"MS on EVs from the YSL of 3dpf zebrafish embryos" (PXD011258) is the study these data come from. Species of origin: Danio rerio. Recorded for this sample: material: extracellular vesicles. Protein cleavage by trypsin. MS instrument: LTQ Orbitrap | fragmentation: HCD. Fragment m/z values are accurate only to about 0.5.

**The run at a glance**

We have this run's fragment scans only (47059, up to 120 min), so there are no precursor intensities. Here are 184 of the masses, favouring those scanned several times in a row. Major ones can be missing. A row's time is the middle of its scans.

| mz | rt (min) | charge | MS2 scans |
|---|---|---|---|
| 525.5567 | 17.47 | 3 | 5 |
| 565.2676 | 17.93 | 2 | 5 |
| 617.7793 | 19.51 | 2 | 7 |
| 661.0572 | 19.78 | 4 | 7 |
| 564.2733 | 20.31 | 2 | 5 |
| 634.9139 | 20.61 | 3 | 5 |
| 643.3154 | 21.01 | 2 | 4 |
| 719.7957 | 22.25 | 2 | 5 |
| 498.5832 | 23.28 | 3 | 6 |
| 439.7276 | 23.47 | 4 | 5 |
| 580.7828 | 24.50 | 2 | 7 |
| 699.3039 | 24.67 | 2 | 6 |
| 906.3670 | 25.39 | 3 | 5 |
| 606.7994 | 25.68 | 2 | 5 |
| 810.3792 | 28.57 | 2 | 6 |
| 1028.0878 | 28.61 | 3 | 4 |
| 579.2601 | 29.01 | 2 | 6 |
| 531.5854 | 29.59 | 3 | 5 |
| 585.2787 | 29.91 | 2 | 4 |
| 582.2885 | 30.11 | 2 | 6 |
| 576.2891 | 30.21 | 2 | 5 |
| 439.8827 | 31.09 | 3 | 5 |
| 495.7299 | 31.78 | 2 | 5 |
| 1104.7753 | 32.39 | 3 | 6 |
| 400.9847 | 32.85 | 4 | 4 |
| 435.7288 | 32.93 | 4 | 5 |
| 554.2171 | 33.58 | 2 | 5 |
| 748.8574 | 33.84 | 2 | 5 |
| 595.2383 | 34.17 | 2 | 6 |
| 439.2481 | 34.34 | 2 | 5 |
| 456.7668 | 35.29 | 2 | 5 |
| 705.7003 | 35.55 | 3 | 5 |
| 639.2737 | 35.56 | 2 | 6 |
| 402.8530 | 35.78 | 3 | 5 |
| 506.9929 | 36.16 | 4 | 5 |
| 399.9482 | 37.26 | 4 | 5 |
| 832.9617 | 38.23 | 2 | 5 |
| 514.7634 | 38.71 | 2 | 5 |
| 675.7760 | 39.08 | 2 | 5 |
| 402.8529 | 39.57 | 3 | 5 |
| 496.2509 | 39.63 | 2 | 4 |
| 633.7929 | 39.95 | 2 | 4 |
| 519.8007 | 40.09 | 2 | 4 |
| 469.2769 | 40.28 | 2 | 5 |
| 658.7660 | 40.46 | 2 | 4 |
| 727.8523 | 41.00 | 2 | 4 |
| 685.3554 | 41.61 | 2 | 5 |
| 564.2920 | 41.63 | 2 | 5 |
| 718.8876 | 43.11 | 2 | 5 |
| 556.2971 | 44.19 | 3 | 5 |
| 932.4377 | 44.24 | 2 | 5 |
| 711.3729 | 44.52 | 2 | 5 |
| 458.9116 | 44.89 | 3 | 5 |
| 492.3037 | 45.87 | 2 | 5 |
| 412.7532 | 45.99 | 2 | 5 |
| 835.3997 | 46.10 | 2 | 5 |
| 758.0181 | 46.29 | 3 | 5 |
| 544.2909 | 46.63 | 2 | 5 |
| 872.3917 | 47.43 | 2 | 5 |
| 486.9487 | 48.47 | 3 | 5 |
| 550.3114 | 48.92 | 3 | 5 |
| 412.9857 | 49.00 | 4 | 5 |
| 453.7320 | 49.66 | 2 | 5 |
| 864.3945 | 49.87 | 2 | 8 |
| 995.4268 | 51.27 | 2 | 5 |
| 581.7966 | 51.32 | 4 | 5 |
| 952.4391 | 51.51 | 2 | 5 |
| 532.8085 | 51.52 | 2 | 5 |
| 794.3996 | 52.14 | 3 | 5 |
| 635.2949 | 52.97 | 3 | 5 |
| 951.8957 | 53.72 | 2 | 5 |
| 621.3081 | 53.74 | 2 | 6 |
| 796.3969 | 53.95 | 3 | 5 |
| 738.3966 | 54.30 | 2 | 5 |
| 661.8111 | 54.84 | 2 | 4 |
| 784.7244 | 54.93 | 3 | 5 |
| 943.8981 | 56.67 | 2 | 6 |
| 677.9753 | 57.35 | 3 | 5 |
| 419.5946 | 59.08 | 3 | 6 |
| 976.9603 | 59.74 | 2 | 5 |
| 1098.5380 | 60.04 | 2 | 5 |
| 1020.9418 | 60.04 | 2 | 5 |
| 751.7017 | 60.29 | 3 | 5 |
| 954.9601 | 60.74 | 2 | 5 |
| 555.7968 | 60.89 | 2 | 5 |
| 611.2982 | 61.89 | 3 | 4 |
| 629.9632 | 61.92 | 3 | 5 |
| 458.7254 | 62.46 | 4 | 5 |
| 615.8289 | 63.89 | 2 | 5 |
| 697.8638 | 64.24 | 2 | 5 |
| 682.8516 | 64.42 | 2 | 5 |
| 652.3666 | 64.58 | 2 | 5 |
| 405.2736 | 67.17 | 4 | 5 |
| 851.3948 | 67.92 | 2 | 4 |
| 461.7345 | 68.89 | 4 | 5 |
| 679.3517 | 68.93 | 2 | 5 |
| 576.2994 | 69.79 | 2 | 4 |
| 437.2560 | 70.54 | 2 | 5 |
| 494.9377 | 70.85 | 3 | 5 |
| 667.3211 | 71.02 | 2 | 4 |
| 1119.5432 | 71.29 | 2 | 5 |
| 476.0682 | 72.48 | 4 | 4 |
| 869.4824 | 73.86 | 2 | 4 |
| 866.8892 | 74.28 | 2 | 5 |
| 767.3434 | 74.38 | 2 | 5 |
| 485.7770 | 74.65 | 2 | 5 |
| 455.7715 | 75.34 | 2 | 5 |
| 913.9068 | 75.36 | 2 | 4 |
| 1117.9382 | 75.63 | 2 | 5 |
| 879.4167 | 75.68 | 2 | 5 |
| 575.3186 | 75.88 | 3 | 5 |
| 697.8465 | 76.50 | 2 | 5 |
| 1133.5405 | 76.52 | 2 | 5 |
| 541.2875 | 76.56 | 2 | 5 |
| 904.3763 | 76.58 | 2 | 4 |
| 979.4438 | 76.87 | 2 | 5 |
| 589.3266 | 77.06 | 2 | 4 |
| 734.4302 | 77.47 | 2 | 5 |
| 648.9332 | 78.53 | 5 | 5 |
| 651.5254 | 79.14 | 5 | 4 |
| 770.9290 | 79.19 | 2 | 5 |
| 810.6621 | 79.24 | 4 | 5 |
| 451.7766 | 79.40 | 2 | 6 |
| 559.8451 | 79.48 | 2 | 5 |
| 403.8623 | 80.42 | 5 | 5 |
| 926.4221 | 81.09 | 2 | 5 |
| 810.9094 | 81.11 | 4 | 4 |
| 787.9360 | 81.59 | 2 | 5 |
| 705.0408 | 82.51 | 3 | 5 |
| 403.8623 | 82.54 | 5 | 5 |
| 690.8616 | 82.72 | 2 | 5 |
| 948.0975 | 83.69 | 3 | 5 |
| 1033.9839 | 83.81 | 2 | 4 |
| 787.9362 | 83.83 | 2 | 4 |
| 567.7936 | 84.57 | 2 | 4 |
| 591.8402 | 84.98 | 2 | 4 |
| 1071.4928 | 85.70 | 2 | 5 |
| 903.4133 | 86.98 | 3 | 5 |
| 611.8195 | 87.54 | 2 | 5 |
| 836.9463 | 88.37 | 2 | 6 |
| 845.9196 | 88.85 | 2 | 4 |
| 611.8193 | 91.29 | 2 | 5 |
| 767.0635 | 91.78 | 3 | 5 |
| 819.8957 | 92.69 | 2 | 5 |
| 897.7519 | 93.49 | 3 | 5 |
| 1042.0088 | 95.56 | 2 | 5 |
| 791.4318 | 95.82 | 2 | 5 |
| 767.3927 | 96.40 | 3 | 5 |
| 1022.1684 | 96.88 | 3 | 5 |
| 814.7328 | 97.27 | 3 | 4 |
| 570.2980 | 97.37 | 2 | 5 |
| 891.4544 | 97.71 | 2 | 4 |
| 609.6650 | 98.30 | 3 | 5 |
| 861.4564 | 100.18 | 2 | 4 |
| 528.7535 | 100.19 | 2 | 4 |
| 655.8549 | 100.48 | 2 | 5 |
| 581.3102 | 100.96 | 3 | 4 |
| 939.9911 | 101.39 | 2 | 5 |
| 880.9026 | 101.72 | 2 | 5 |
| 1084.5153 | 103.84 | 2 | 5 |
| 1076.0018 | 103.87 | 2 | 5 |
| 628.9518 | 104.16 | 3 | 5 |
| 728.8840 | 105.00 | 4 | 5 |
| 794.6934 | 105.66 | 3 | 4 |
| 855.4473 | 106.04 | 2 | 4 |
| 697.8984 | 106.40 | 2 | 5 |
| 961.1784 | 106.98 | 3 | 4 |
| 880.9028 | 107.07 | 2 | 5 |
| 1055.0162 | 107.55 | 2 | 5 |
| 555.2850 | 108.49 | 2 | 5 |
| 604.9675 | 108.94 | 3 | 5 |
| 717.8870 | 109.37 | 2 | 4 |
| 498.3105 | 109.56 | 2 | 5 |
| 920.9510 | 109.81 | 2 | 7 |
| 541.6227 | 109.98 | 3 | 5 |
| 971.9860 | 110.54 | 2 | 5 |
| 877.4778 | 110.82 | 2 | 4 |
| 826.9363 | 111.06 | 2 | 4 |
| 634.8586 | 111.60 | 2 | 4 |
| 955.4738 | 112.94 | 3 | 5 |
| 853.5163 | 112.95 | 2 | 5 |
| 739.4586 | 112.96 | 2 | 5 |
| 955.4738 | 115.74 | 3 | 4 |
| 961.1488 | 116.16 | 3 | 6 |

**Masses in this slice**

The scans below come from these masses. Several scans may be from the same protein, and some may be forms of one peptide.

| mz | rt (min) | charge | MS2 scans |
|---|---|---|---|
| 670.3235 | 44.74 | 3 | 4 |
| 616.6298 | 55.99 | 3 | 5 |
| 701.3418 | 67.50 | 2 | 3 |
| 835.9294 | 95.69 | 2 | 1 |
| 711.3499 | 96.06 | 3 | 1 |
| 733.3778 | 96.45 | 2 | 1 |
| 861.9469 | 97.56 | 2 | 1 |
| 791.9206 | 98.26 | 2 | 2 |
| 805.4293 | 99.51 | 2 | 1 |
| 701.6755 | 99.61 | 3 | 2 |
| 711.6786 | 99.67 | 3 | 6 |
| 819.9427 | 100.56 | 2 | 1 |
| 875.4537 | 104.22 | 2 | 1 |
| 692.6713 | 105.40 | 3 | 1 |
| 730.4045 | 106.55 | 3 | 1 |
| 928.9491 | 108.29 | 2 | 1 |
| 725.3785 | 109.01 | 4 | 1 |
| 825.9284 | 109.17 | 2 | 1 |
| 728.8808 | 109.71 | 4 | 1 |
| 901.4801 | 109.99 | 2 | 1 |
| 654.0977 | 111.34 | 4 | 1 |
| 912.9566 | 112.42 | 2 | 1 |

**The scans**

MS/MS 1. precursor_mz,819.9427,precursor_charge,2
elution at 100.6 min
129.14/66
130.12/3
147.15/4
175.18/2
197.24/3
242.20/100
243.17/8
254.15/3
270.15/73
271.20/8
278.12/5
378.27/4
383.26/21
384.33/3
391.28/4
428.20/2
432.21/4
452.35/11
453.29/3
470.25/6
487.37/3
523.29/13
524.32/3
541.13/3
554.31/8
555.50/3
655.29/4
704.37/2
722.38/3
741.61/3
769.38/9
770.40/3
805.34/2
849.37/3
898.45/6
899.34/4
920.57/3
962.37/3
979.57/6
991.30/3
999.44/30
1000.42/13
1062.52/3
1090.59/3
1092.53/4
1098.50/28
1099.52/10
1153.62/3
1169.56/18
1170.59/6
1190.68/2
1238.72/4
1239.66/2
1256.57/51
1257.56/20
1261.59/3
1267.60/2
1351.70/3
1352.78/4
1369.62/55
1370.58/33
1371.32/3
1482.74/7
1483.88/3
Ion assignments: [(147.15, "y1+"), (278.12, "y2+"), (391.28, "y3+"), (554.31, "y4+"), (655.29, "y5+"), (769.38, "y6+"), (898.45, "y7+"), (999.44, "y8+"), (1098.50, "y9+"), (1169.56, "y10+"), (1256.57, "y11+"), (1369.62, "y12+"), (1482.74, "y13+"), (270.15, "b2+"), (383.26, "b3+"), (470.25, "b4+"), (1238.72, "y11-H2O+"), (1351.70, "y12-H2O+"), (452.35, "b4-H2O+"), (523.29, "b5-H2O+"), (129.14, "a1+"), (242.20, "a2+"), (384.33, "b3+ isotope"), (555.50, "y4+ isotope"), (770.40, "y6+ isotope"), (1000.42, "y8+ isotope"), (1099.52, "y9+ isotope"), (1170.59, "y10+ isotope"), (1257.56, "y11+ isotope"), (1370.58, "y12+ isotope"), (1483.88, "y13+ isotope")]
Candidates:
1) [Carbamidomethyl]-VLLSAVTENTYLMK - tentative
From: a variant or close relative of Vitellogenin 1 (vtg1, Q1LWN2), if the peptide is right

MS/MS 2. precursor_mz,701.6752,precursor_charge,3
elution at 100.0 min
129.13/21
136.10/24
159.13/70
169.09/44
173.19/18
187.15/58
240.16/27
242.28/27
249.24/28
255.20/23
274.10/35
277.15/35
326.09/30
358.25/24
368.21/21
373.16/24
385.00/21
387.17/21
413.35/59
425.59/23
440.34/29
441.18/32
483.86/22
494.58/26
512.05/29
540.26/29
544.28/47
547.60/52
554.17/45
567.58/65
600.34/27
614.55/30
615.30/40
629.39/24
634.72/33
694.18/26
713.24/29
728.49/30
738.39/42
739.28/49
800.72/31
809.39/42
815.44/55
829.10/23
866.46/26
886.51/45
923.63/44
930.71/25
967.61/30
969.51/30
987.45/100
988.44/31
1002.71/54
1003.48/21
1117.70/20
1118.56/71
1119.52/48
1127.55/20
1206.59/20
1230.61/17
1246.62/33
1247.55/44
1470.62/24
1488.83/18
Ion assignments: [(413.35, "y3+"), (544.28, "y4+"), (728.49, "y6+"), (815.44, "y7+"), (886.51, "y8+"), (987.45, "y9+"), (494.58, "y9++"), (1118.56, "y10+"), (1246.62, "y11+"), (809.39, "y14++"), (540.26, "y14+++"), (923.63, "y16++"), (1002.71, "y18++"), (187.15, "b2+"), (373.16, "b4+"), (129.13, "y1-H2O+"), (169.09, "b2-H2O+"), (240.16, "b3-H2O+"), (600.34, "b11-H2O++"), (159.13, "a2+"), (615.30, "y5+ or b6+"), (1488.83, "y13+ or b14+"), (988.44, "y9+ isotope"), (1119.52, "y10+ isotope")]
Candidates:
1) VSADLET[Formyl]IQMTASLAMHEK - fair
From: a variant or close relative of Vitellogenin 1 (vtg1, Q1LWN2), if the peptide is right

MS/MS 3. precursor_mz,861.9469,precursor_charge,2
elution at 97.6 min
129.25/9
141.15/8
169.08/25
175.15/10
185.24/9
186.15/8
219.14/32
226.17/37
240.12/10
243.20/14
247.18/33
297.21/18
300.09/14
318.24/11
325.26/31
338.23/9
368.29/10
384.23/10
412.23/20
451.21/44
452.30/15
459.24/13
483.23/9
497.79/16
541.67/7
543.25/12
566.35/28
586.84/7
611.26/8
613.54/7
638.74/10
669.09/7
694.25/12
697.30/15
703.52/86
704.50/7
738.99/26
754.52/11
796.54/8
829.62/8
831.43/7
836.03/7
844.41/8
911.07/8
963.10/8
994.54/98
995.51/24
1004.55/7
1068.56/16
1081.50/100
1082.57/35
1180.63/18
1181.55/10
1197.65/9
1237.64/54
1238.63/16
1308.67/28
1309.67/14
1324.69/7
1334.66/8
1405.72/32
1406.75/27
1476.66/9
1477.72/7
Ion assignments: [(175.15, "y1+"), (338.23, "y2+"), (451.21, "y3+"), (566.35, "y4+"), (697.30, "y5+"), (796.54, "y6+"), (994.54, "y8+"), (497.79, "y8++"), (1081.50, "y9+"), (1180.63, "y10+"), (1237.64, "y11+"), (1308.67, "y12+"), (1405.72, "y13+"), (703.52, "y13++"), (1476.66, "y14+"), (738.99, "y14++"), (247.18, "b2+"), (318.24, "b3+"), (543.25, "b6+"), (300.09, "b3-H2O+"), (219.14, "a2+"), (452.30, "y3+ isotope"), (995.51, "y8+ isotope"), (1082.57, "y9+ isotope"), (1181.55, "y10+ isotope"), (1238.63, "y11+ isotope"), (1309.67, "y12+ isotope"), (1406.75, "y13+ isotope"), (1477.72, "y14+ isotope")]
Candidates:
1) VFAPAGVSPTVMN[Deamidated]LYR - firm
From: a variant or close relative of Vitellogenin 1 (vtg1, Q1LWN2)

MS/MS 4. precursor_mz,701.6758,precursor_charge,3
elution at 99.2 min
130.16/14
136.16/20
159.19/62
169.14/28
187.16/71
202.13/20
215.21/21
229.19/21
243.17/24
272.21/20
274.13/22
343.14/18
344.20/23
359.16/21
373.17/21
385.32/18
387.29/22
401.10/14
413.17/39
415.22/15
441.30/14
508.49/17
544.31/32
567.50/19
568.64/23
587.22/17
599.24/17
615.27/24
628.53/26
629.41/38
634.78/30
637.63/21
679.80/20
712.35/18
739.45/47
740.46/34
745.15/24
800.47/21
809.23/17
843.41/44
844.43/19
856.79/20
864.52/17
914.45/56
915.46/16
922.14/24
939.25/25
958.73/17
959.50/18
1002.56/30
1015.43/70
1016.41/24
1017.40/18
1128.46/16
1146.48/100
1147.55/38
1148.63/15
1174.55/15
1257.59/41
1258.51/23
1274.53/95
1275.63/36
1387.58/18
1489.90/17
Ion assignments: [(413.17, "y3+"), (544.31, "y4+"), (843.41, "y7+"), (914.45, "y8+"), (1015.43, "y9+"), (508.49, "y9++"), (1146.48, "y10+"), (1274.53, "y11+"), (637.63, "y11++"), (1387.58, "y12+"), (809.23, "y14++"), (1002.56, "y18++"), (187.16, "b2+"), (373.17, "b4+"), (1128.46, "y10-H2O+"), (1257.59, "y11-NH3+"), (800.47, "y14-H2O++"), (169.14, "b2-H2O+"), (159.19, "a2+"), (615.27, "y5+ or b6+"), (745.15, "b14++ or y13++"), (844.43, "y7+ isotope"), (915.46, "y8+ isotope"), (1016.41, "y9+ isotope"), (1147.55, "y10+ isotope"), (1258.51, "y11-NH3+ isotope"), (1275.63, "y11+ isotope")]
Candidates:
1) VSADLETIQMTAS[Formyl]LAMHEK - good
From: a variant or close relative of Vitellogenin 1 (vtg1, Q1LWN2)

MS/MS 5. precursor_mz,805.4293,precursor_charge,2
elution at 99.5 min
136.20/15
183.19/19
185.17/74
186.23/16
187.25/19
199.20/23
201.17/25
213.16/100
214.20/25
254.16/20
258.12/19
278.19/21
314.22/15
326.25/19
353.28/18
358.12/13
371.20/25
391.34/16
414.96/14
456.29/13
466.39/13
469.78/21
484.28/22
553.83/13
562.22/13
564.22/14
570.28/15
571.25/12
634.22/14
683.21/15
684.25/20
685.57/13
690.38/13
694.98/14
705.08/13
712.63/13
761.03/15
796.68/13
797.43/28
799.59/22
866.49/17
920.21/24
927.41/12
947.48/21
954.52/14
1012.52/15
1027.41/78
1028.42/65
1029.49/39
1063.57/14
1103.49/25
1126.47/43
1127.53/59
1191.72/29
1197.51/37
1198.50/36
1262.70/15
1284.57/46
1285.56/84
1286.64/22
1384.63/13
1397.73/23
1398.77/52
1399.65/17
Ion assignments: [(278.19, "y2+"), (391.34, "y3+"), (683.21, "y5+"), (797.43, "y6+"), (1027.41, "y8+"), (1126.47, "y9+"), (1197.51, "y10+"), (1284.57, "y11+"), (1397.73, "y12+"), (213.16, "b2+"), (326.25, "b3+"), (484.28, "b5+"), (684.25, "b7+"), (927.41, "b9+"), (185.17, "a2+"), (456.29, "a5+"), (796.68, "parent-H2O++"), (1028.42, "y8+ isotope")]
Candidates:
1) VLLSAVTENT[Formyl]YLMK - good
From: a variant or close relative of Vitellogenin 1 (vtg1, Q1LWN2)

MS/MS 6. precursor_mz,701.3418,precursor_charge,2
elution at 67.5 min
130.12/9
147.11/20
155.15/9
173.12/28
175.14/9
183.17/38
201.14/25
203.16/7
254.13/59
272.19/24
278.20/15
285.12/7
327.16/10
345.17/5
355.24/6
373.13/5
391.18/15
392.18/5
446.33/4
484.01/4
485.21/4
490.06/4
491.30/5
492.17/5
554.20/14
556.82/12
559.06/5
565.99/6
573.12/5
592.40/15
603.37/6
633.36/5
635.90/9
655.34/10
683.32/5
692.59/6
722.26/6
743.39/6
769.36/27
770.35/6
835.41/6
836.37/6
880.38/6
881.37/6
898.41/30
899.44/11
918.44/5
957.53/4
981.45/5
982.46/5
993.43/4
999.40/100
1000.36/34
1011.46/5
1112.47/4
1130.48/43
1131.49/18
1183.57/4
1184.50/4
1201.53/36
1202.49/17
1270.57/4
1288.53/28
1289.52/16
Ion assignments: [(147.11, "y1+"), (278.20, "y2+"), (391.18, "y3+"), (554.20, "y4+"), (655.34, "y5+"), (769.36, "y6+"), (898.41, "y7+"), (999.40, "y8+"), (1130.48, "y9+"), (1201.53, "y10+"), (1288.53, "y11+"), (201.14, "b2+"), (272.19, "b3+"), (633.36, "b6+"), (1011.46, "b9+"), (130.12, "y1-NH3+"), (373.13, "y3-H2O+"), (880.38, "y7-H2O+"), (981.45, "y8-H2O+"), (1112.47, "y9-H2O+"), (556.82, "y9-H2O++"), (1183.57, "y10-H2O+"), (1184.50, "y10-NH3+"), (592.40, "y10-H2O++"), (1270.57, "y11-H2O+"), (635.90, "y11-H2O++"), (183.17, "b2-H2O+"), (254.13, "b3-H2O+"), (993.43, "b9-H2O+"), (173.12, "a2+"), (392.18, "y3+ isotope"), (770.35, "y6+ isotope"), (899.44, "y7+ isotope"), (1000.36, "y8+ isotope"), (1131.49, "y9+ isotope"), (1202.49, "y10+ isotope"), (1289.52, "y11+ isotope")]
Candidates:
1) LSAMTENTYLMK - firm
From: a variant or close relative of Vitellogenin 1 (vtg1, Q1LWN2)

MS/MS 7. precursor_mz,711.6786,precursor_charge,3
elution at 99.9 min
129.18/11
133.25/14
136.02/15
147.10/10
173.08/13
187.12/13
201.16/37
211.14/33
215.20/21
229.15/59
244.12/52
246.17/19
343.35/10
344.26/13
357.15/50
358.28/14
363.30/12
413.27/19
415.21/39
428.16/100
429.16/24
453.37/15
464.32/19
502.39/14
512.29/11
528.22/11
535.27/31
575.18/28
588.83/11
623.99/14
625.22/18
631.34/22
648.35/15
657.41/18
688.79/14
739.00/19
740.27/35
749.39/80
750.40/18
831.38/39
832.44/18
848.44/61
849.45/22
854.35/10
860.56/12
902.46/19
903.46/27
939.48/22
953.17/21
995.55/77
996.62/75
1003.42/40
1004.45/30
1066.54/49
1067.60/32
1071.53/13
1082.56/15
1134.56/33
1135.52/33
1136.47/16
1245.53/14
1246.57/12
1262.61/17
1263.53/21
Ion assignments: [(147.10, "y1+"), (413.27, "y3+"), (631.34, "y5+"), (831.38, "y7+"), (902.46, "y8+"), (1003.42, "y9+"), (502.39, "y9++"), (1134.56, "y10+"), (1262.61, "y11+"), (688.79, "y12++"), (739.00, "y13++"), (953.17, "y17++"), (229.15, "b2+"), (415.21, "b4+"), (528.22, "b5+"), (657.41, "b6+"), (129.18, "y1-H2O+"), (211.14, "b2-H2O+"), (201.16, "a2+"), (832.44, "y7+ isotope"), (1004.45, "y9+ isotope")]
Candidates:
1) [Acetyl]-VSADLETIQMTASLAM[Oxidation]HEK - good
From: a variant or close relative of Vitellogenin 1 (vtg1, Q1LWN2)

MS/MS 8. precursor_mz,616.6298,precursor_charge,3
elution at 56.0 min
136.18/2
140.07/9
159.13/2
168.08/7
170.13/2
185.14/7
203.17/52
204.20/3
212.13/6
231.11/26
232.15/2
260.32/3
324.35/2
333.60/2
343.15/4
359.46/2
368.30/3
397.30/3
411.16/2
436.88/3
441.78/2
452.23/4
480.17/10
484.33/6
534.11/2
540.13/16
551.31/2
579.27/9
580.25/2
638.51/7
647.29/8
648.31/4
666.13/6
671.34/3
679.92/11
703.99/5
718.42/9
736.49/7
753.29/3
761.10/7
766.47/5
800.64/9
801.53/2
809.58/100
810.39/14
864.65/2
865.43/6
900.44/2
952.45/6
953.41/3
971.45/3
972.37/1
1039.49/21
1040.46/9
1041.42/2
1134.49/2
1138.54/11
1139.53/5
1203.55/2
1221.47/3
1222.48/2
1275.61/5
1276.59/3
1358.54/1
Ion assignments: [(260.32, "y2+"), (397.30, "y3+"), (484.33, "y4+"), (647.29, "y5+"), (324.35, "y5++"), (718.42, "y6+"), (865.43, "y7+"), (952.45, "y8+"), (1039.49, "y9+"), (1138.54, "y10+"), (1275.61, "y11+"), (638.51, "y11++"), (703.99, "y12++"), (761.10, "y13++"), (809.58, "y14++"), (540.13, "y14+++"), (231.11, "b2+"), (800.64, "y14-H2O++"), (203.17, "a2+"), (648.31, "y5+ isotope"), (953.41, "y8+ isotope"), (1040.46, "y9+ isotope"), (1139.53, "y10+ isotope"), (1276.59, "y11+ isotope")]
Candidates:
1) TEPNMHVSSFAYSHIK - firm
From: a variant or close relative of Vitellogenin 1 (vtg1, Q1LWN2)

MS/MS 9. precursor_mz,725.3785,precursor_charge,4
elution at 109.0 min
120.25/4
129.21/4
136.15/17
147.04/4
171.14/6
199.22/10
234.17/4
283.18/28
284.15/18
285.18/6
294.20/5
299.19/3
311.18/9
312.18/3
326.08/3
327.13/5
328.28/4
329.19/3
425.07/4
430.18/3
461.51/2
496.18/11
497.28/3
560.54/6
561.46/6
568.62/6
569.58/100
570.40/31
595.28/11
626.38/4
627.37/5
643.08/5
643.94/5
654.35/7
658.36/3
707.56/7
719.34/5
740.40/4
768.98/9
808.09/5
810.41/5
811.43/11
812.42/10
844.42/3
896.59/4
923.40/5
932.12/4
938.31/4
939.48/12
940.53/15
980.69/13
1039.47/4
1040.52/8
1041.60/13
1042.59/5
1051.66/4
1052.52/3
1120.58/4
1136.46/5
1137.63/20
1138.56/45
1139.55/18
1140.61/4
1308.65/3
Ion assignments: [(147.04, "y1+"), (234.17, "y2+"), (719.34, "y7+"), (1308.65, "y12+"), (896.59, "y16++"), (932.12, "y17++"), (980.69, "y18++"), (768.98, "y21+++"), (326.08, "b2+"), (425.07, "b3+"), (496.18, "b4+"), (595.28, "b5+"), (939.48, "b8+"), (844.42, "b15++"), (497.28, "b4+ isotope")]
Candidates:
1) [Formyl]-HC[Carbamidomethyl]VAVPSC[Carbamidomethyl]PAELLKPIHEITAEAISK - good
From: a variant or close relative of Vitellogenin 1 (vtg1, Q1LWN2)

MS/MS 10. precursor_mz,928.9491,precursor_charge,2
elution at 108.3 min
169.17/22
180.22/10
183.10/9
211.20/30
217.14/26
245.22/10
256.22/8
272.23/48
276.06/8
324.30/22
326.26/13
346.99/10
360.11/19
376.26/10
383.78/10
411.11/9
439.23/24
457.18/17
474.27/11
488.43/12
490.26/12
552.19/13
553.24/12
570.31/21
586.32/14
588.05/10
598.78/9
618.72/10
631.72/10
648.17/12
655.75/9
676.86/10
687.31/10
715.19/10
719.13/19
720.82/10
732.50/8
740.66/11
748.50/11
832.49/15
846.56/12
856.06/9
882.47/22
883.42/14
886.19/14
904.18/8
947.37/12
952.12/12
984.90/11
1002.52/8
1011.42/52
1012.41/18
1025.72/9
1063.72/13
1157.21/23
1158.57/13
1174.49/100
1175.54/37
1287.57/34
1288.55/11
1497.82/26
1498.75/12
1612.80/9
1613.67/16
Ion assignments: [(272.23, "y2+"), (490.26, "y3+"), (648.17, "y5+"), (882.47, "y7+"), (1011.42, "y8+"), (1174.49, "y9+"), (1287.57, "y10+"), (1497.82, "y12+"), (1612.80, "y13+"), (245.22, "b2+"), (360.11, "b3+"), (457.18, "b4+"), (570.31, "b5+"), (846.56, "b7+"), (439.23, "b4-H2O+"), (552.19, "b5-H2O+"), (217.14, "a2+"), (883.42, "y7+ isotope"), (1012.41, "y8+ isotope"), (1175.54, "y9+ isotope"), (1288.55, "y10+ isotope"), (1498.75, "y12+ isotope")]
Candidates:
1) LMDPLLYEYAGTW[Dioxidation]PR - good
From: a variant or close relative of Vitellogenin 1 (vtg1, Q1LWN2)

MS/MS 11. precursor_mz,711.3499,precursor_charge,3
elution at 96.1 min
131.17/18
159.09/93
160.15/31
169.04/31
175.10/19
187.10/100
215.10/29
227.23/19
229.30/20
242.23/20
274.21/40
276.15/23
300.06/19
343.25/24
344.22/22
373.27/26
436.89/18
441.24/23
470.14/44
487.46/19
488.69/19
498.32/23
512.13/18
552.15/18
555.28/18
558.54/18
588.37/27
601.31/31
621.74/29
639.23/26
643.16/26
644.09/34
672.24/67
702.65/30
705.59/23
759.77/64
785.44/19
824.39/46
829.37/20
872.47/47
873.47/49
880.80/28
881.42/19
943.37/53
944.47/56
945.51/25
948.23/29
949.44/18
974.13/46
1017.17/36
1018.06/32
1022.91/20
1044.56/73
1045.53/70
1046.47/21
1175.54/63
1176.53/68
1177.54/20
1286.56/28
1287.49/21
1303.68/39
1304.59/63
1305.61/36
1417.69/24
Relative to scan 4, the neutral mass is about 29.02 Da heavier. Shared peaks include scan 4's b2+ and b4+. Shifted by that mass: scan 4's y7+ to 872.47, y8+ to 943.37, y9+ to 1044.56, y10+ to 1175.54, y11+ to 1303.68.
Ion assignments: [(276.15, "y2+"), (470.14, "y3+"), (601.31, "y4+"), (672.24, "y5+"), (785.44, "y6+"), (872.47, "y7+"), (436.89, "y7++"), (943.37, "y8+"), (1044.56, "y9+"), (1175.54, "y10+"), (588.37, "y10++"), (1303.68, "y11+"), (759.77, "y13++"), (824.39, "y14++"), (880.80, "y15++"), (1017.17, "y18++"), (187.10, "b2+"), (373.27, "b4+"), (829.37, "b8+"), (1286.56, "y11-NH3+"), (621.74, "b12-H2O++"), (159.09, "a2+"), (705.59, "parent-H2O+++"), (1287.49, "y11-NH3+ isotope")]
Candidates:
1) VSADLETIQMTASLAMH[Carbamidomethyl]EK - good
From: a variant or close relative of Vitellogenin 1 (vtg1, Q1LWN2)

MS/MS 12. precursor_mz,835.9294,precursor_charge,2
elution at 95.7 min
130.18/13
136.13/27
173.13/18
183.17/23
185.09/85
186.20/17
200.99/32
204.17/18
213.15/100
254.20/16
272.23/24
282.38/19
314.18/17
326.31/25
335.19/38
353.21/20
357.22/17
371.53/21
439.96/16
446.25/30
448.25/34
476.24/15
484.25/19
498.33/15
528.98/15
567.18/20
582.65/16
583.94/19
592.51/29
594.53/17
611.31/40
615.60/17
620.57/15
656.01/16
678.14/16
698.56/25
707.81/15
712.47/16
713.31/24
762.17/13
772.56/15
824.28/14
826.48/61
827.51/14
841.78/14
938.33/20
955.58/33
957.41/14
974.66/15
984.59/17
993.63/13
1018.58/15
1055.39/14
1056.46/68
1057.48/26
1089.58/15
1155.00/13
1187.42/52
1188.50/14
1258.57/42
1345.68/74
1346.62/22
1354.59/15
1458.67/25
Ion assignments: [(204.17, "y1+"), (335.19, "y2+"), (448.25, "y3+"), (611.31, "y4+"), (712.47, "y5+"), (826.48, "y6+"), (955.58, "y7+"), (1056.46, "y8+"), (528.98, "y8++"), (1187.42, "y9+"), (594.53, "y9++"), (1258.57, "y10+"), (1345.68, "y11+"), (1458.67, "y12+"), (213.15, "b2+"), (326.31, "b3+"), (484.25, "b5+"), (185.09, "a2+"), (136.13, "Imm-Y"), (827.51, "y6+ isotope"), (1057.48, "y8+ isotope"), (1188.50, "y9+ isotope"), (1346.62, "y11+ isotope")]
Candidates:
1) VLLSAMTENTYLMK[Carbamidomethyl] - tentative
2) VLLSAMTENTYLM[Carbamidomethyl]K - speculative
From: a variant or close relative of Vitellogenin 1 (vtg1, Q1LWN2), if the peptide is right

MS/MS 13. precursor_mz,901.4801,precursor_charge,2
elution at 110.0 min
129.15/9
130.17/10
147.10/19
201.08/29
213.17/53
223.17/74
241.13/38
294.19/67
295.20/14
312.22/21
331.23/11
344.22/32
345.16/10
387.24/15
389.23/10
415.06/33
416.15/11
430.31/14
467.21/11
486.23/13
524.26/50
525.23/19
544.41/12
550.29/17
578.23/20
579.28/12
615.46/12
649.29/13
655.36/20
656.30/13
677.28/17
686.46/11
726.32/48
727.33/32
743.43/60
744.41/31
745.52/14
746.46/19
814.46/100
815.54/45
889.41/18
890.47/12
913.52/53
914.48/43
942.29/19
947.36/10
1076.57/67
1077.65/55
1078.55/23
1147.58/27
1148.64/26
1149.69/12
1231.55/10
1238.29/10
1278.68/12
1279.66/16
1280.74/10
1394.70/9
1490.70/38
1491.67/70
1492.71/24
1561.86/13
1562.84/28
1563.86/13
Ion assignments: [(147.10, "y1+"), (331.23, "y3+"), (430.31, "y4+"), (544.41, "y5+"), (615.46, "y6+"), (686.46, "y7+"), (743.43, "y8+"), (814.46, "y9+"), (913.52, "y10+"), (1076.57, "y11+"), (1147.58, "y12+"), (1278.68, "y13+"), (1490.70, "y15+"), (1561.86, "y16+"), (241.13, "b2+"), (312.22, "b3+"), (524.26, "b5+"), (655.36, "b6+"), (726.32, "b7+"), (889.41, "b8+"), (129.15, "y1-H2O+"), (223.17, "b2-H2O+"), (294.19, "b3-H2O+"), (213.17, "a2+"), (525.23, "b5+ isotope"), (744.41, "y8+ isotope"), (815.54, "y9+ isotope"), (890.47, "b8+ isotope"), (1077.65, "y11+ isotope")]
Candidates:
1) [Delta:H(2)C(2)]-ITAPDMAYVAGAANVAIK - good
From: a variant or close relative of Vitellogenin 1 (vtg1, Q1LWN2)

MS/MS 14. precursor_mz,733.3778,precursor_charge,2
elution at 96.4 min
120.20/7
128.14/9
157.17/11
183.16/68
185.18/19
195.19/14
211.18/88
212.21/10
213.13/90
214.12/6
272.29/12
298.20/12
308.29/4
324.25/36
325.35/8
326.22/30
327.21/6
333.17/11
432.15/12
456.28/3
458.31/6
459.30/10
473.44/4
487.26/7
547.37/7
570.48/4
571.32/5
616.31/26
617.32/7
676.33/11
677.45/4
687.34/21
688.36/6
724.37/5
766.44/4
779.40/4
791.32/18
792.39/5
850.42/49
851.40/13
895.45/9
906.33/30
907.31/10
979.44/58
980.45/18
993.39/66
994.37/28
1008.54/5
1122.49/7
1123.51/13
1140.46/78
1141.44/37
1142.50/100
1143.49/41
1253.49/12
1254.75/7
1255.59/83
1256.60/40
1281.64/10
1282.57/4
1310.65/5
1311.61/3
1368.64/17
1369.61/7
Ion assignments: [(272.29, "y2+"), (458.31, "y3+"), (687.34, "y6+"), (850.42, "y7+"), (979.44, "y8+"), (1142.50, "y9+"), (1255.59, "y10+"), (1368.64, "y11+"), (211.18, "b2+"), (324.25, "b3+"), (487.26, "b4+"), (779.40, "b6+"), (1008.54, "b9+"), (157.17, "y1-H2O+"), (183.16, "a2+"), (459.30, "a4+"), (616.31, "y5+ or b5+"), (724.37, "parent-H2O++"), (688.36, "y6+ isotope"), (851.40, "y7+ isotope"), (980.45, "y8+ isotope"), (1143.49, "y9+ isotope"), (1256.60, "y10+ isotope"), (1369.61, "y11+ isotope")]
Candidates:
1) PLLYEYAGTWPR - firm
From: a variant or close relative of Vitellogenin 1 (vtg1, Q1LWN2)

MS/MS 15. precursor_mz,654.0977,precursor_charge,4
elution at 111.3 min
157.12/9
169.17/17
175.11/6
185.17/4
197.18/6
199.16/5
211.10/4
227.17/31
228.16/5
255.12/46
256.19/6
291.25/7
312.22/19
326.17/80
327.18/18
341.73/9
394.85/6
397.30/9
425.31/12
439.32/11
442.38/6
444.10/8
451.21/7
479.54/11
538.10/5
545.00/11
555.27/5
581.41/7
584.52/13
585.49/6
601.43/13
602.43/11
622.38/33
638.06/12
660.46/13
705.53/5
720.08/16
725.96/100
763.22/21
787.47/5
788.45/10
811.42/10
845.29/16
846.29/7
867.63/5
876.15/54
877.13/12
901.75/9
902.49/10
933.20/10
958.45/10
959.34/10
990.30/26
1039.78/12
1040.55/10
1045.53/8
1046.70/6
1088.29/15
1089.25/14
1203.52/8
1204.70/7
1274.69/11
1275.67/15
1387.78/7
Ion assignments: [(175.11, "y1+"), (444.10, "y4+"), (581.41, "y5+"), (291.25, "y5++"), (341.73, "y6++"), (811.42, "y7+"), (958.45, "y8+"), (1045.53, "y9+"), (1203.52, "y11+"), (1274.69, "y12+"), (638.06, "y12++"), (1387.78, "y13+"), (763.22, "y14++"), (876.15, "y16++"), (584.52, "y16+++"), (622.38, "y17+++"), (990.30, "y18++"), (660.46, "y18+++"), (1039.78, "y19++"), (1088.29, "y20++"), (725.96, "y20+++"), (255.12, "b2+"), (326.17, "b3+"), (439.32, "b4+"), (157.12, "y1-H2O+"), (227.17, "a2+"), (1046.70, "y9+ isotope"), (1204.70, "y11+ isotope")]
Candidates:
1) [Delta:H(2)C(2)]-VEALPVDLPEHIASASFETHAVVR - fair
From: a variant or close relative of Vitellogenin 1 (vtg1, Q1LWN2), if the peptide is right

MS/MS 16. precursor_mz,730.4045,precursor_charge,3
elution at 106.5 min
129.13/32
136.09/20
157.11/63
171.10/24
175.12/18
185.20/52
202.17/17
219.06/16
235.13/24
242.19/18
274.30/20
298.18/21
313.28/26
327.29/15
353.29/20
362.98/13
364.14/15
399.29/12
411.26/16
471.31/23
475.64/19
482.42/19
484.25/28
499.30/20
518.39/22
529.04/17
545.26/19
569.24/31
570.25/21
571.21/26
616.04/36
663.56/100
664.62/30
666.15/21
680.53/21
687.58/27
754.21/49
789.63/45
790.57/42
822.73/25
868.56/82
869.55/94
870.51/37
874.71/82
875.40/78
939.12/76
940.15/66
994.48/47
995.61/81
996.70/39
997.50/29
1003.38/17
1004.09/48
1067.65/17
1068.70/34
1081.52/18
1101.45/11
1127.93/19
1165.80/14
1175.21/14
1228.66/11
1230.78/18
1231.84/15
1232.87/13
Ion assignments: [(175.12, "y1+"), (274.30, "y2+"), (202.17, "y3++"), (545.26, "y5+"), (868.56, "y8+"), (1067.65, "y10+"), (1230.78, "y11+"), (616.04, "y11++"), (411.26, "y11+++"), (680.53, "y12++"), (754.21, "y13++"), (789.63, "y14++"), (874.71, "y16++"), (939.12, "y17++"), (1003.38, "y18++"), (185.20, "b2+"), (313.28, "b3+"), (499.30, "b5+"), (157.11, "a2+ or y1-H2O+"), (136.09, "Imm-Y"), (1231.84, "y11+ isotope")]
Candidates:
1) ALQEGIAFQ[Deamidated]YAKPLLAAEVR - good
From: a variant or close relative of Vitellogenin 1 (vtg1, Q1LWN2)

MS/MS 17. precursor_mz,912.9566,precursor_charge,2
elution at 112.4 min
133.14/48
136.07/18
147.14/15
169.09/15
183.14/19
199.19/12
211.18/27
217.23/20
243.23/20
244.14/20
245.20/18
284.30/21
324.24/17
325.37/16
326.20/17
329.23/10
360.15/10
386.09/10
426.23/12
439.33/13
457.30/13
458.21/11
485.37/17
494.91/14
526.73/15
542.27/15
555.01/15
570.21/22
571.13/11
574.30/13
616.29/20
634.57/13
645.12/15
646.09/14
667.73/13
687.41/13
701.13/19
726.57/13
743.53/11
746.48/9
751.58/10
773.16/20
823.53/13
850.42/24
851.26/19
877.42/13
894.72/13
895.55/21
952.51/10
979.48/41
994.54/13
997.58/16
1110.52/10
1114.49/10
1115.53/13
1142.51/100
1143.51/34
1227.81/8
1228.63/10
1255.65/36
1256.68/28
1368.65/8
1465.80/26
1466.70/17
Against scan 10, this peptide measures about 31.99 Da lighter. Recurring here: that scan's b3+, b4+ and b5+. Moved by the same mass: scan 10's y3+ to 458.21, y5+ to 616.29, y7+ to 850.42, y8+ to 979.48, y9+ to 1142.51.
Ion assignments: [(458.21, "y3+"), (616.29, "y5+"), (687.41, "y6+"), (850.42, "y7+"), (979.48, "y8+"), (1142.51, "y9+"), (1255.65, "y10+"), (1368.65, "y11+"), (1465.80, "y12+"), (360.15, "b3+"), (457.30, "b4+"), (570.21, "b5+"), (217.23, "a2+"), (1110.52, "a9+"), (542.27, "a5+ or y4-NH3+"), (136.07, "Imm-Y"), (1143.51, "y9+ isotope"), (1256.68, "y10+ isotope"), (1466.70, "y12+ isotope")]
Candidates:
1) LMDPLLYEYAGTWPR - firm
From: a variant or close relative of Vitellogenin 1 (vtg1, Q1LWN2)

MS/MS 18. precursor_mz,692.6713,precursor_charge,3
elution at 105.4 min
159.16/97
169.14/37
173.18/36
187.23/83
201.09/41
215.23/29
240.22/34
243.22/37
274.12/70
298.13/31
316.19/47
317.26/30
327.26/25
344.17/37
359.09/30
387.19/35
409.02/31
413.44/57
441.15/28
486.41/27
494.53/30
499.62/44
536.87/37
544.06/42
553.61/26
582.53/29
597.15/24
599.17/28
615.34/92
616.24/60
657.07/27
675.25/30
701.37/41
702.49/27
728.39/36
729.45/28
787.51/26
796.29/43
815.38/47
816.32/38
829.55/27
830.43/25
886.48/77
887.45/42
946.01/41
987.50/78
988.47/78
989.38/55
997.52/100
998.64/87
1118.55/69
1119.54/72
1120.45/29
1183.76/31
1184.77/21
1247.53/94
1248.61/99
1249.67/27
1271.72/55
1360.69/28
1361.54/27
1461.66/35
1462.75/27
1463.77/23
Against scan 11, the neutral mass is about 56.04 Da lighter. Recurring here: that scan's b8+. Moved by the same mass, divided by the ion's charge: that scan's y11+ to 1247.53, y14++ to 796.29.
Ion assignments: [(413.44, "y3+"), (728.39, "y6+"), (815.38, "y7+"), (886.48, "y8+"), (987.50, "y9+"), (494.53, "y9++"), (1118.55, "y10+"), (1247.53, "y11+"), (1360.69, "y12+"), (796.29, "y14++"), (486.41, "b5+"), (829.55, "b8+"), (675.25, "b13++"), (169.14, "b2-H2O+"), (159.16, "a2+"), (187.23, "b2+ or b4++"), (615.34, "y5+ or b6+"), (1461.66, "y13+ or b14+"), (887.45, "y8+ isotope"), (1361.54, "y12+ isotope")]
Candidates:
1) VSADLETIQ[Deamidated]MTASLAMHEK - fair
From: a variant or close relative of Vitellogenin 1 (vtg1, Q1LWN2), if the peptide is right

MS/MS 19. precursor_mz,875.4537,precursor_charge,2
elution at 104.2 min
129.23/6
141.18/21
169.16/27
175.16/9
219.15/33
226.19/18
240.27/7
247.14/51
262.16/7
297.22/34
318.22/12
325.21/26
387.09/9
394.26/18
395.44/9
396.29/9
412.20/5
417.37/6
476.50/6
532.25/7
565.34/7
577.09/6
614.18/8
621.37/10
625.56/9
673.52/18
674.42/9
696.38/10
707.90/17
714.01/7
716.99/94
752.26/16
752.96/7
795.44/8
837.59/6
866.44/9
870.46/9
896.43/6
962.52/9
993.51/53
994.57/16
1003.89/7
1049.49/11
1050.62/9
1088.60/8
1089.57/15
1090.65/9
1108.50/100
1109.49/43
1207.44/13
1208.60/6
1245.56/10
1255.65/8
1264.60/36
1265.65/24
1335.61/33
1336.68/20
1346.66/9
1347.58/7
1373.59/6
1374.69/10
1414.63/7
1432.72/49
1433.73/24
Against scan 3, the neutral mass is about 27.01 Da heavier. Shared peaks include that scan's b2+, b3+ and y1+. Moved by the same mass, divided by the ion's charge: scan 3's y9+ to 1108.50, y11+ to 1264.60, y12+ to 1335.61, y13+ to 1432.72, y13++ to 716.99.
Ion assignments: [(175.16, "y1+"), (565.34, "y4+"), (696.38, "y5+"), (795.44, "y6+"), (896.43, "y7+"), (993.51, "y8+"), (1108.50, "y9+"), (1264.60, "y11+"), (1335.61, "y12+"), (1432.72, "y13+"), (716.99, "y13++"), (247.14, "b2+"), (318.22, "b3+"), (1414.63, "y13-H2O+"), (707.90, "y13-H2O++"), (219.15, "a2+"), (866.44, "parent-H2O++"), (994.57, "y8+ isotope"), (1109.49, "y9+ isotope"), (1265.65, "y11+ isotope"), (1336.68, "y12+ isotope"), (1433.73, "y13+ isotope")]
Candidates:
1) VFAPAGVS[Formyl]PTVMNLYR - good
From: a variant or close relative of Vitellogenin 1 (vtg1, Q1LWN2)

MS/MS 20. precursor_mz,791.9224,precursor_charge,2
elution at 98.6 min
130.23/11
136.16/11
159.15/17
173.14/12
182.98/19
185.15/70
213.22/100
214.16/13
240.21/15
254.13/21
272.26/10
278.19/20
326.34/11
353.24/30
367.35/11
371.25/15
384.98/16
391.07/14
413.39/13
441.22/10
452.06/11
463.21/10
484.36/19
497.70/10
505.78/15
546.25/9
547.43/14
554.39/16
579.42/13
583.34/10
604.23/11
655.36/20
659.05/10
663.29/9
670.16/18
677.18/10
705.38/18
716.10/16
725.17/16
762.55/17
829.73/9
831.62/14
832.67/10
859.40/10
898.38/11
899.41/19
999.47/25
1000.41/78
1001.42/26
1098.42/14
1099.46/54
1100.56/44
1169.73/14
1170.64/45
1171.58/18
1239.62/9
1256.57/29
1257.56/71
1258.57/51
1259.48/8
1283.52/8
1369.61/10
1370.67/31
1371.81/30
Relative to scan 5, this peptide measures about 27.01 Da lighter. Recurring here: that scan's b2+, b3+, b5+ and y2+. Shifted by that mass: scan 5's y8+ to 1000.41, y9+ to 1099.46, y10+ to 1170.64, y11+ to 1257.56, y12+ to 1370.67.
Ion assignments: [(278.19, "y2+"), (554.39, "y4+"), (655.36, "y5+"), (899.41, "y7+"), (1000.41, "y8+"), (1099.46, "y9+"), (1170.64, "y10+"), (1257.56, "y11+"), (1370.67, "y12+"), (213.22, "b2+"), (326.34, "b3+"), (413.39, "b4+"), (484.36, "b5+"), (583.34, "b6+"), (1239.62, "y11-H2O+"), (185.15, "a2+"), (136.16, "Imm-Y"), (1001.42, "y8+ isotope"), (1100.56, "y9+ isotope"), (1171.58, "y10+ isotope"), (1258.57, "y11+ isotope"), (1371.81, "y12+ isotope")]
Candidates:
1) VLLSAVTEN[Deamidated]TYLMK - good
From: a variant or close relative of Vitellogenin 1 (vtg1, Q1LWN2)

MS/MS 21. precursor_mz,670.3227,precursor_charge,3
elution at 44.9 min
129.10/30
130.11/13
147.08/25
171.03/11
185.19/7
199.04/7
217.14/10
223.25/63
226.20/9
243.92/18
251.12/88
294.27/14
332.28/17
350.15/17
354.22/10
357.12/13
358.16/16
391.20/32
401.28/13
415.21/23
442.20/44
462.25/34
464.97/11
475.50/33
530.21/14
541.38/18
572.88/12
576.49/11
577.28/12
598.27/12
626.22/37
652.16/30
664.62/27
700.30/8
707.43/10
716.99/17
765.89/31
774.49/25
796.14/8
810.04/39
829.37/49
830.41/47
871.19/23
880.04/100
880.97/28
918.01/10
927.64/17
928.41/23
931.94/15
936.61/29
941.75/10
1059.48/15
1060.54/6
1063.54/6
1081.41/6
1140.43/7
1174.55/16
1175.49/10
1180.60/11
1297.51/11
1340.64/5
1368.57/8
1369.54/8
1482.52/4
Ion assignments: [(147.08, "y1+"), (294.27, "y2+"), (391.20, "y3+"), (462.25, "y4+"), (577.28, "y5+"), (829.37, "y7+"), (415.21, "y7++"), (928.41, "y8+"), (464.97, "y8++"), (1059.48, "y9+"), (530.21, "y9++"), (1174.55, "y10+"), (652.16, "y11++"), (765.89, "y13++"), (880.04, "y15++"), (936.61, "y16++"), (251.12, "b2+"), (350.15, "b3+"), (707.43, "b6+"), (475.50, "b8++"), (1081.41, "b9+"), (541.38, "b9++"), (1180.60, "b10+"), (716.99, "b12++"), (774.49, "b13++"), (810.04, "b14++"), (572.88, "b15+++"), (931.94, "b16++"), (129.10, "y1-H2O+"), (927.64, "y16-H2O++"), (1063.54, "b9-H2O+"), (223.25, "a2+"), (354.22, "b6++ or y9+++"), (700.30, "y12-NH3++ or y12-H2O++"), (664.62, "parent-H2O+++"), (1060.54, "y9+ isotope"), (1175.49, "y10+ isotope")]
Candidates:
1) HLVENNKDMVHDDAPFK - firm
From: a variant or close relative of Vitellogenin 1 (vtg1, Q1LWN2)

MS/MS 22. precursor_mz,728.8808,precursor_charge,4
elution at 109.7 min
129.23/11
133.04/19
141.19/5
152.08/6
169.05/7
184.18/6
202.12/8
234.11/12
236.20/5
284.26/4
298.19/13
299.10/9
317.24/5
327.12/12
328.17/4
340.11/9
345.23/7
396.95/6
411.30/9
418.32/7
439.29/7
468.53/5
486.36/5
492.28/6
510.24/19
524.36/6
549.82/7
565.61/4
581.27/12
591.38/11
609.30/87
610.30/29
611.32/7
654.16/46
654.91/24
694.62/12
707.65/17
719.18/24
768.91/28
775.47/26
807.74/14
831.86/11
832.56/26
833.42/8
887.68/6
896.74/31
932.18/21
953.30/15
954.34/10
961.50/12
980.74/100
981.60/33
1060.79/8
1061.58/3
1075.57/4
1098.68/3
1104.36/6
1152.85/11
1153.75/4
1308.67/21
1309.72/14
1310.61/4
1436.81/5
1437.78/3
Against scan 9, the neutral mass is about 14.01 Da heavier. Recurring here: that scan's y2+, y12+, y16++, y17++, y18++ and y21+++. Moved by the same mass: that scan's b2+ to 340.11, b3+ to 439.29, b4+ to 510.24, b5+ to 609.30, b8+ to 953.30.
Ion assignments: [(234.11, "y2+"), (418.32, "y4+"), (961.50, "y9+"), (1098.68, "y10+"), (549.82, "y10++"), (1308.67, "y12+"), (654.91, "y12++"), (1436.81, "y13+"), (719.18, "y13++"), (775.47, "y14++"), (831.86, "y15++"), (896.74, "y16++"), (932.18, "y17++"), (980.74, "y18++"), (654.16, "y18+++"), (1060.79, "y19++"), (707.65, "y19+++"), (1152.85, "y21++"), (768.91, "y21+++"), (340.11, "b2+"), (439.29, "b3+"), (510.24, "b4+"), (609.30, "b5+"), (953.30, "b8+"), (694.62, "b18+++"), (492.28, "b4-H2O+"), (152.08, "a1+"), (581.27, "a5+"), (610.30, "b5+ isotope"), (954.34, "b8+ isotope"), (1309.72, "y12+ isotope"), (1437.78, "y13+ isotope")]
Candidates:
1) [Acetyl]-HC[Carbamidomethyl]VAVPSC[Carbamidomethyl]PAELLKPIHEITAEAISK - good
From: a variant or close relative of Vitellogenin 1 (vtg1, Q1LWN2)

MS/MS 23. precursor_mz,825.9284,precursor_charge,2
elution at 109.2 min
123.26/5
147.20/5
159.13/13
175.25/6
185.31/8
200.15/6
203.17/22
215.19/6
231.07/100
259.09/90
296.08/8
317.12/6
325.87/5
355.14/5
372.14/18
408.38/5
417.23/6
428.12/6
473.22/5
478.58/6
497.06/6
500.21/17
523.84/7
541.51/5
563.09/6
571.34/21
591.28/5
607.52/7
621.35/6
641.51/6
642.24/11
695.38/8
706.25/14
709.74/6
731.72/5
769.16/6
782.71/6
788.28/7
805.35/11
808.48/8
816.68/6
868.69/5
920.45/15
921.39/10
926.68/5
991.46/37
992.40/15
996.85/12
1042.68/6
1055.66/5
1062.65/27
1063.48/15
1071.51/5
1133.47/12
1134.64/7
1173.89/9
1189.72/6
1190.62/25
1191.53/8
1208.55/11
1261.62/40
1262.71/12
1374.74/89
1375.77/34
Ion assignments: [(175.25, "y1+"), (607.52, "y5+"), (706.25, "y6+"), (805.35, "y7+"), (920.45, "y8+"), (991.46, "y9+"), (1062.65, "y10+"), (1133.47, "y11+"), (1190.62, "y12+"), (1261.62, "y13+"), (1374.74, "y14+"), (788.28, "y7-NH3+"), (259.09, "b2-H2O+"), (372.14, "b3-H2O+"), (500.21, "b5-H2O+"), (571.34, "b6-H2O+"), (642.24, "b7-H2O+"), (921.39, "y8+ isotope"), (992.40, "y9+ isotope"), (1063.48, "y10+ isotope"), (1134.64, "y11+ isotope"), (1191.53, "y12+ isotope"), (1262.71, "y13+ isotope"), (1375.77, "y14+ isotope")]
Candidates:
1) [Acetyl]-AYLAGAAADVVEFGVR - speculative
From: a variant or close relative of Vitellogenin 1 (vtg1, Q1LWN2), if the peptide is right

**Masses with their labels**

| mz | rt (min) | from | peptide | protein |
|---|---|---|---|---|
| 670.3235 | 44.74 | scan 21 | HLVENNKDMVHDDAPFK | a variant or close relative of vtg1 |
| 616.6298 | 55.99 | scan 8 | TEPNMHVSSFAYSHIK | a variant or close relative of vtg1 |
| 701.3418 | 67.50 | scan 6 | LSAMTENTYLMK | a variant or close relative of vtg1 |
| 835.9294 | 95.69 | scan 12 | VLLSAMTENTYLMK[Carbamidomethyl] (uncertain) | a variant or close relative of vtg1, if the peptide is right |
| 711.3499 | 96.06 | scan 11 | VSADLETIQMTASLAMH[Carbamidomethyl]EK | a variant or close relative of vtg1 |
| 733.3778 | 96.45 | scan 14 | PLLYEYAGTWPR | a variant or close relative of vtg1 |
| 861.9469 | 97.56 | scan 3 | VFAPAGVSPTVMN[Deamidated]LYR | a variant or close relative of vtg1 |
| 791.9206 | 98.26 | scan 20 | VLLSAVTEN[Deamidated]TYLMK | a variant or close relative of vtg1 |
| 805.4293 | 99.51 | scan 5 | VLLSAVTENT[Formyl]YLMK | a variant or close relative of vtg1 |
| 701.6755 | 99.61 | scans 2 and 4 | VSADLETIQMTAS[Formyl]LAMHEK | a variant or close relative of vtg1 |
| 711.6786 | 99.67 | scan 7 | [Acetyl]-VSADLETIQMTASLAM[Oxidation]HEK | a variant or close relative of vtg1 |
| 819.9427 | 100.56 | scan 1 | [Carbamidomethyl]-VLLSAVTENTYLMK (uncertain) | a variant or close relative of vtg1, if the peptide is right |
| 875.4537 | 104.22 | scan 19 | VFAPAGVS[Formyl]PTVMNLYR | a variant or close relative of vtg1 |
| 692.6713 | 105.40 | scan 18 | VSADLETIQ[Deamidated]MTASLAMHEK (uncertain) | a variant or close relative of vtg1, if the peptide is right |
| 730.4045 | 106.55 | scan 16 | ALQEGIAFQ[Deamidated]YAKPLLAAEVR | a variant or close relative of vtg1 |
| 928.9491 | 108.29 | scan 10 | LMDPLLYEYAGTW[Dioxidation]PR | a variant or close relative of vtg1 |
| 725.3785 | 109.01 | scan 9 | [Formyl]-HC[Carbamidomethyl]VAVPSC[Carbamidomethyl]PAELLKPIHEITAEAISK | a variant or close relative of vtg1 |
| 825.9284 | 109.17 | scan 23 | [Acetyl]-AYLAGAAADVVEFGVR (only a guess) | a variant or close relative of vtg1, if the peptide is right |
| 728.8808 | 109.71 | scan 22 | [Acetyl]-HC[Carbamidomethyl]VAVPSC[Carbamidomethyl]PAELLKPIHEITAEAISK | a variant or close relative of vtg1 |
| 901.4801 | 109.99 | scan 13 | [Delta:H(2)C(2)]-ITAPDMAYVAGAANVAIK | a variant or close relative of vtg1 |
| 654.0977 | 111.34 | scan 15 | [Delta:H(2)C(2)]-VEALPVDLPEHIASASFETHAVVR (uncertain) | a variant or close relative of vtg1, if the peptide is right |
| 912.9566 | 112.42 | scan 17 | LMDPLLYEYAGTWPR | a variant or close relative of vtg1 |

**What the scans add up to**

- Scans 3, 4, 5, 6, 7, 8, 9, 10, 11, 13, 14, 16, 17, 19, 20, 21 and 22: 11 peptides of Vitellogenin 1 (vtg1, Q1LWN2) or of its close relatives. Scans 1, 2, 12, 15, 18 and 23 may belong here too.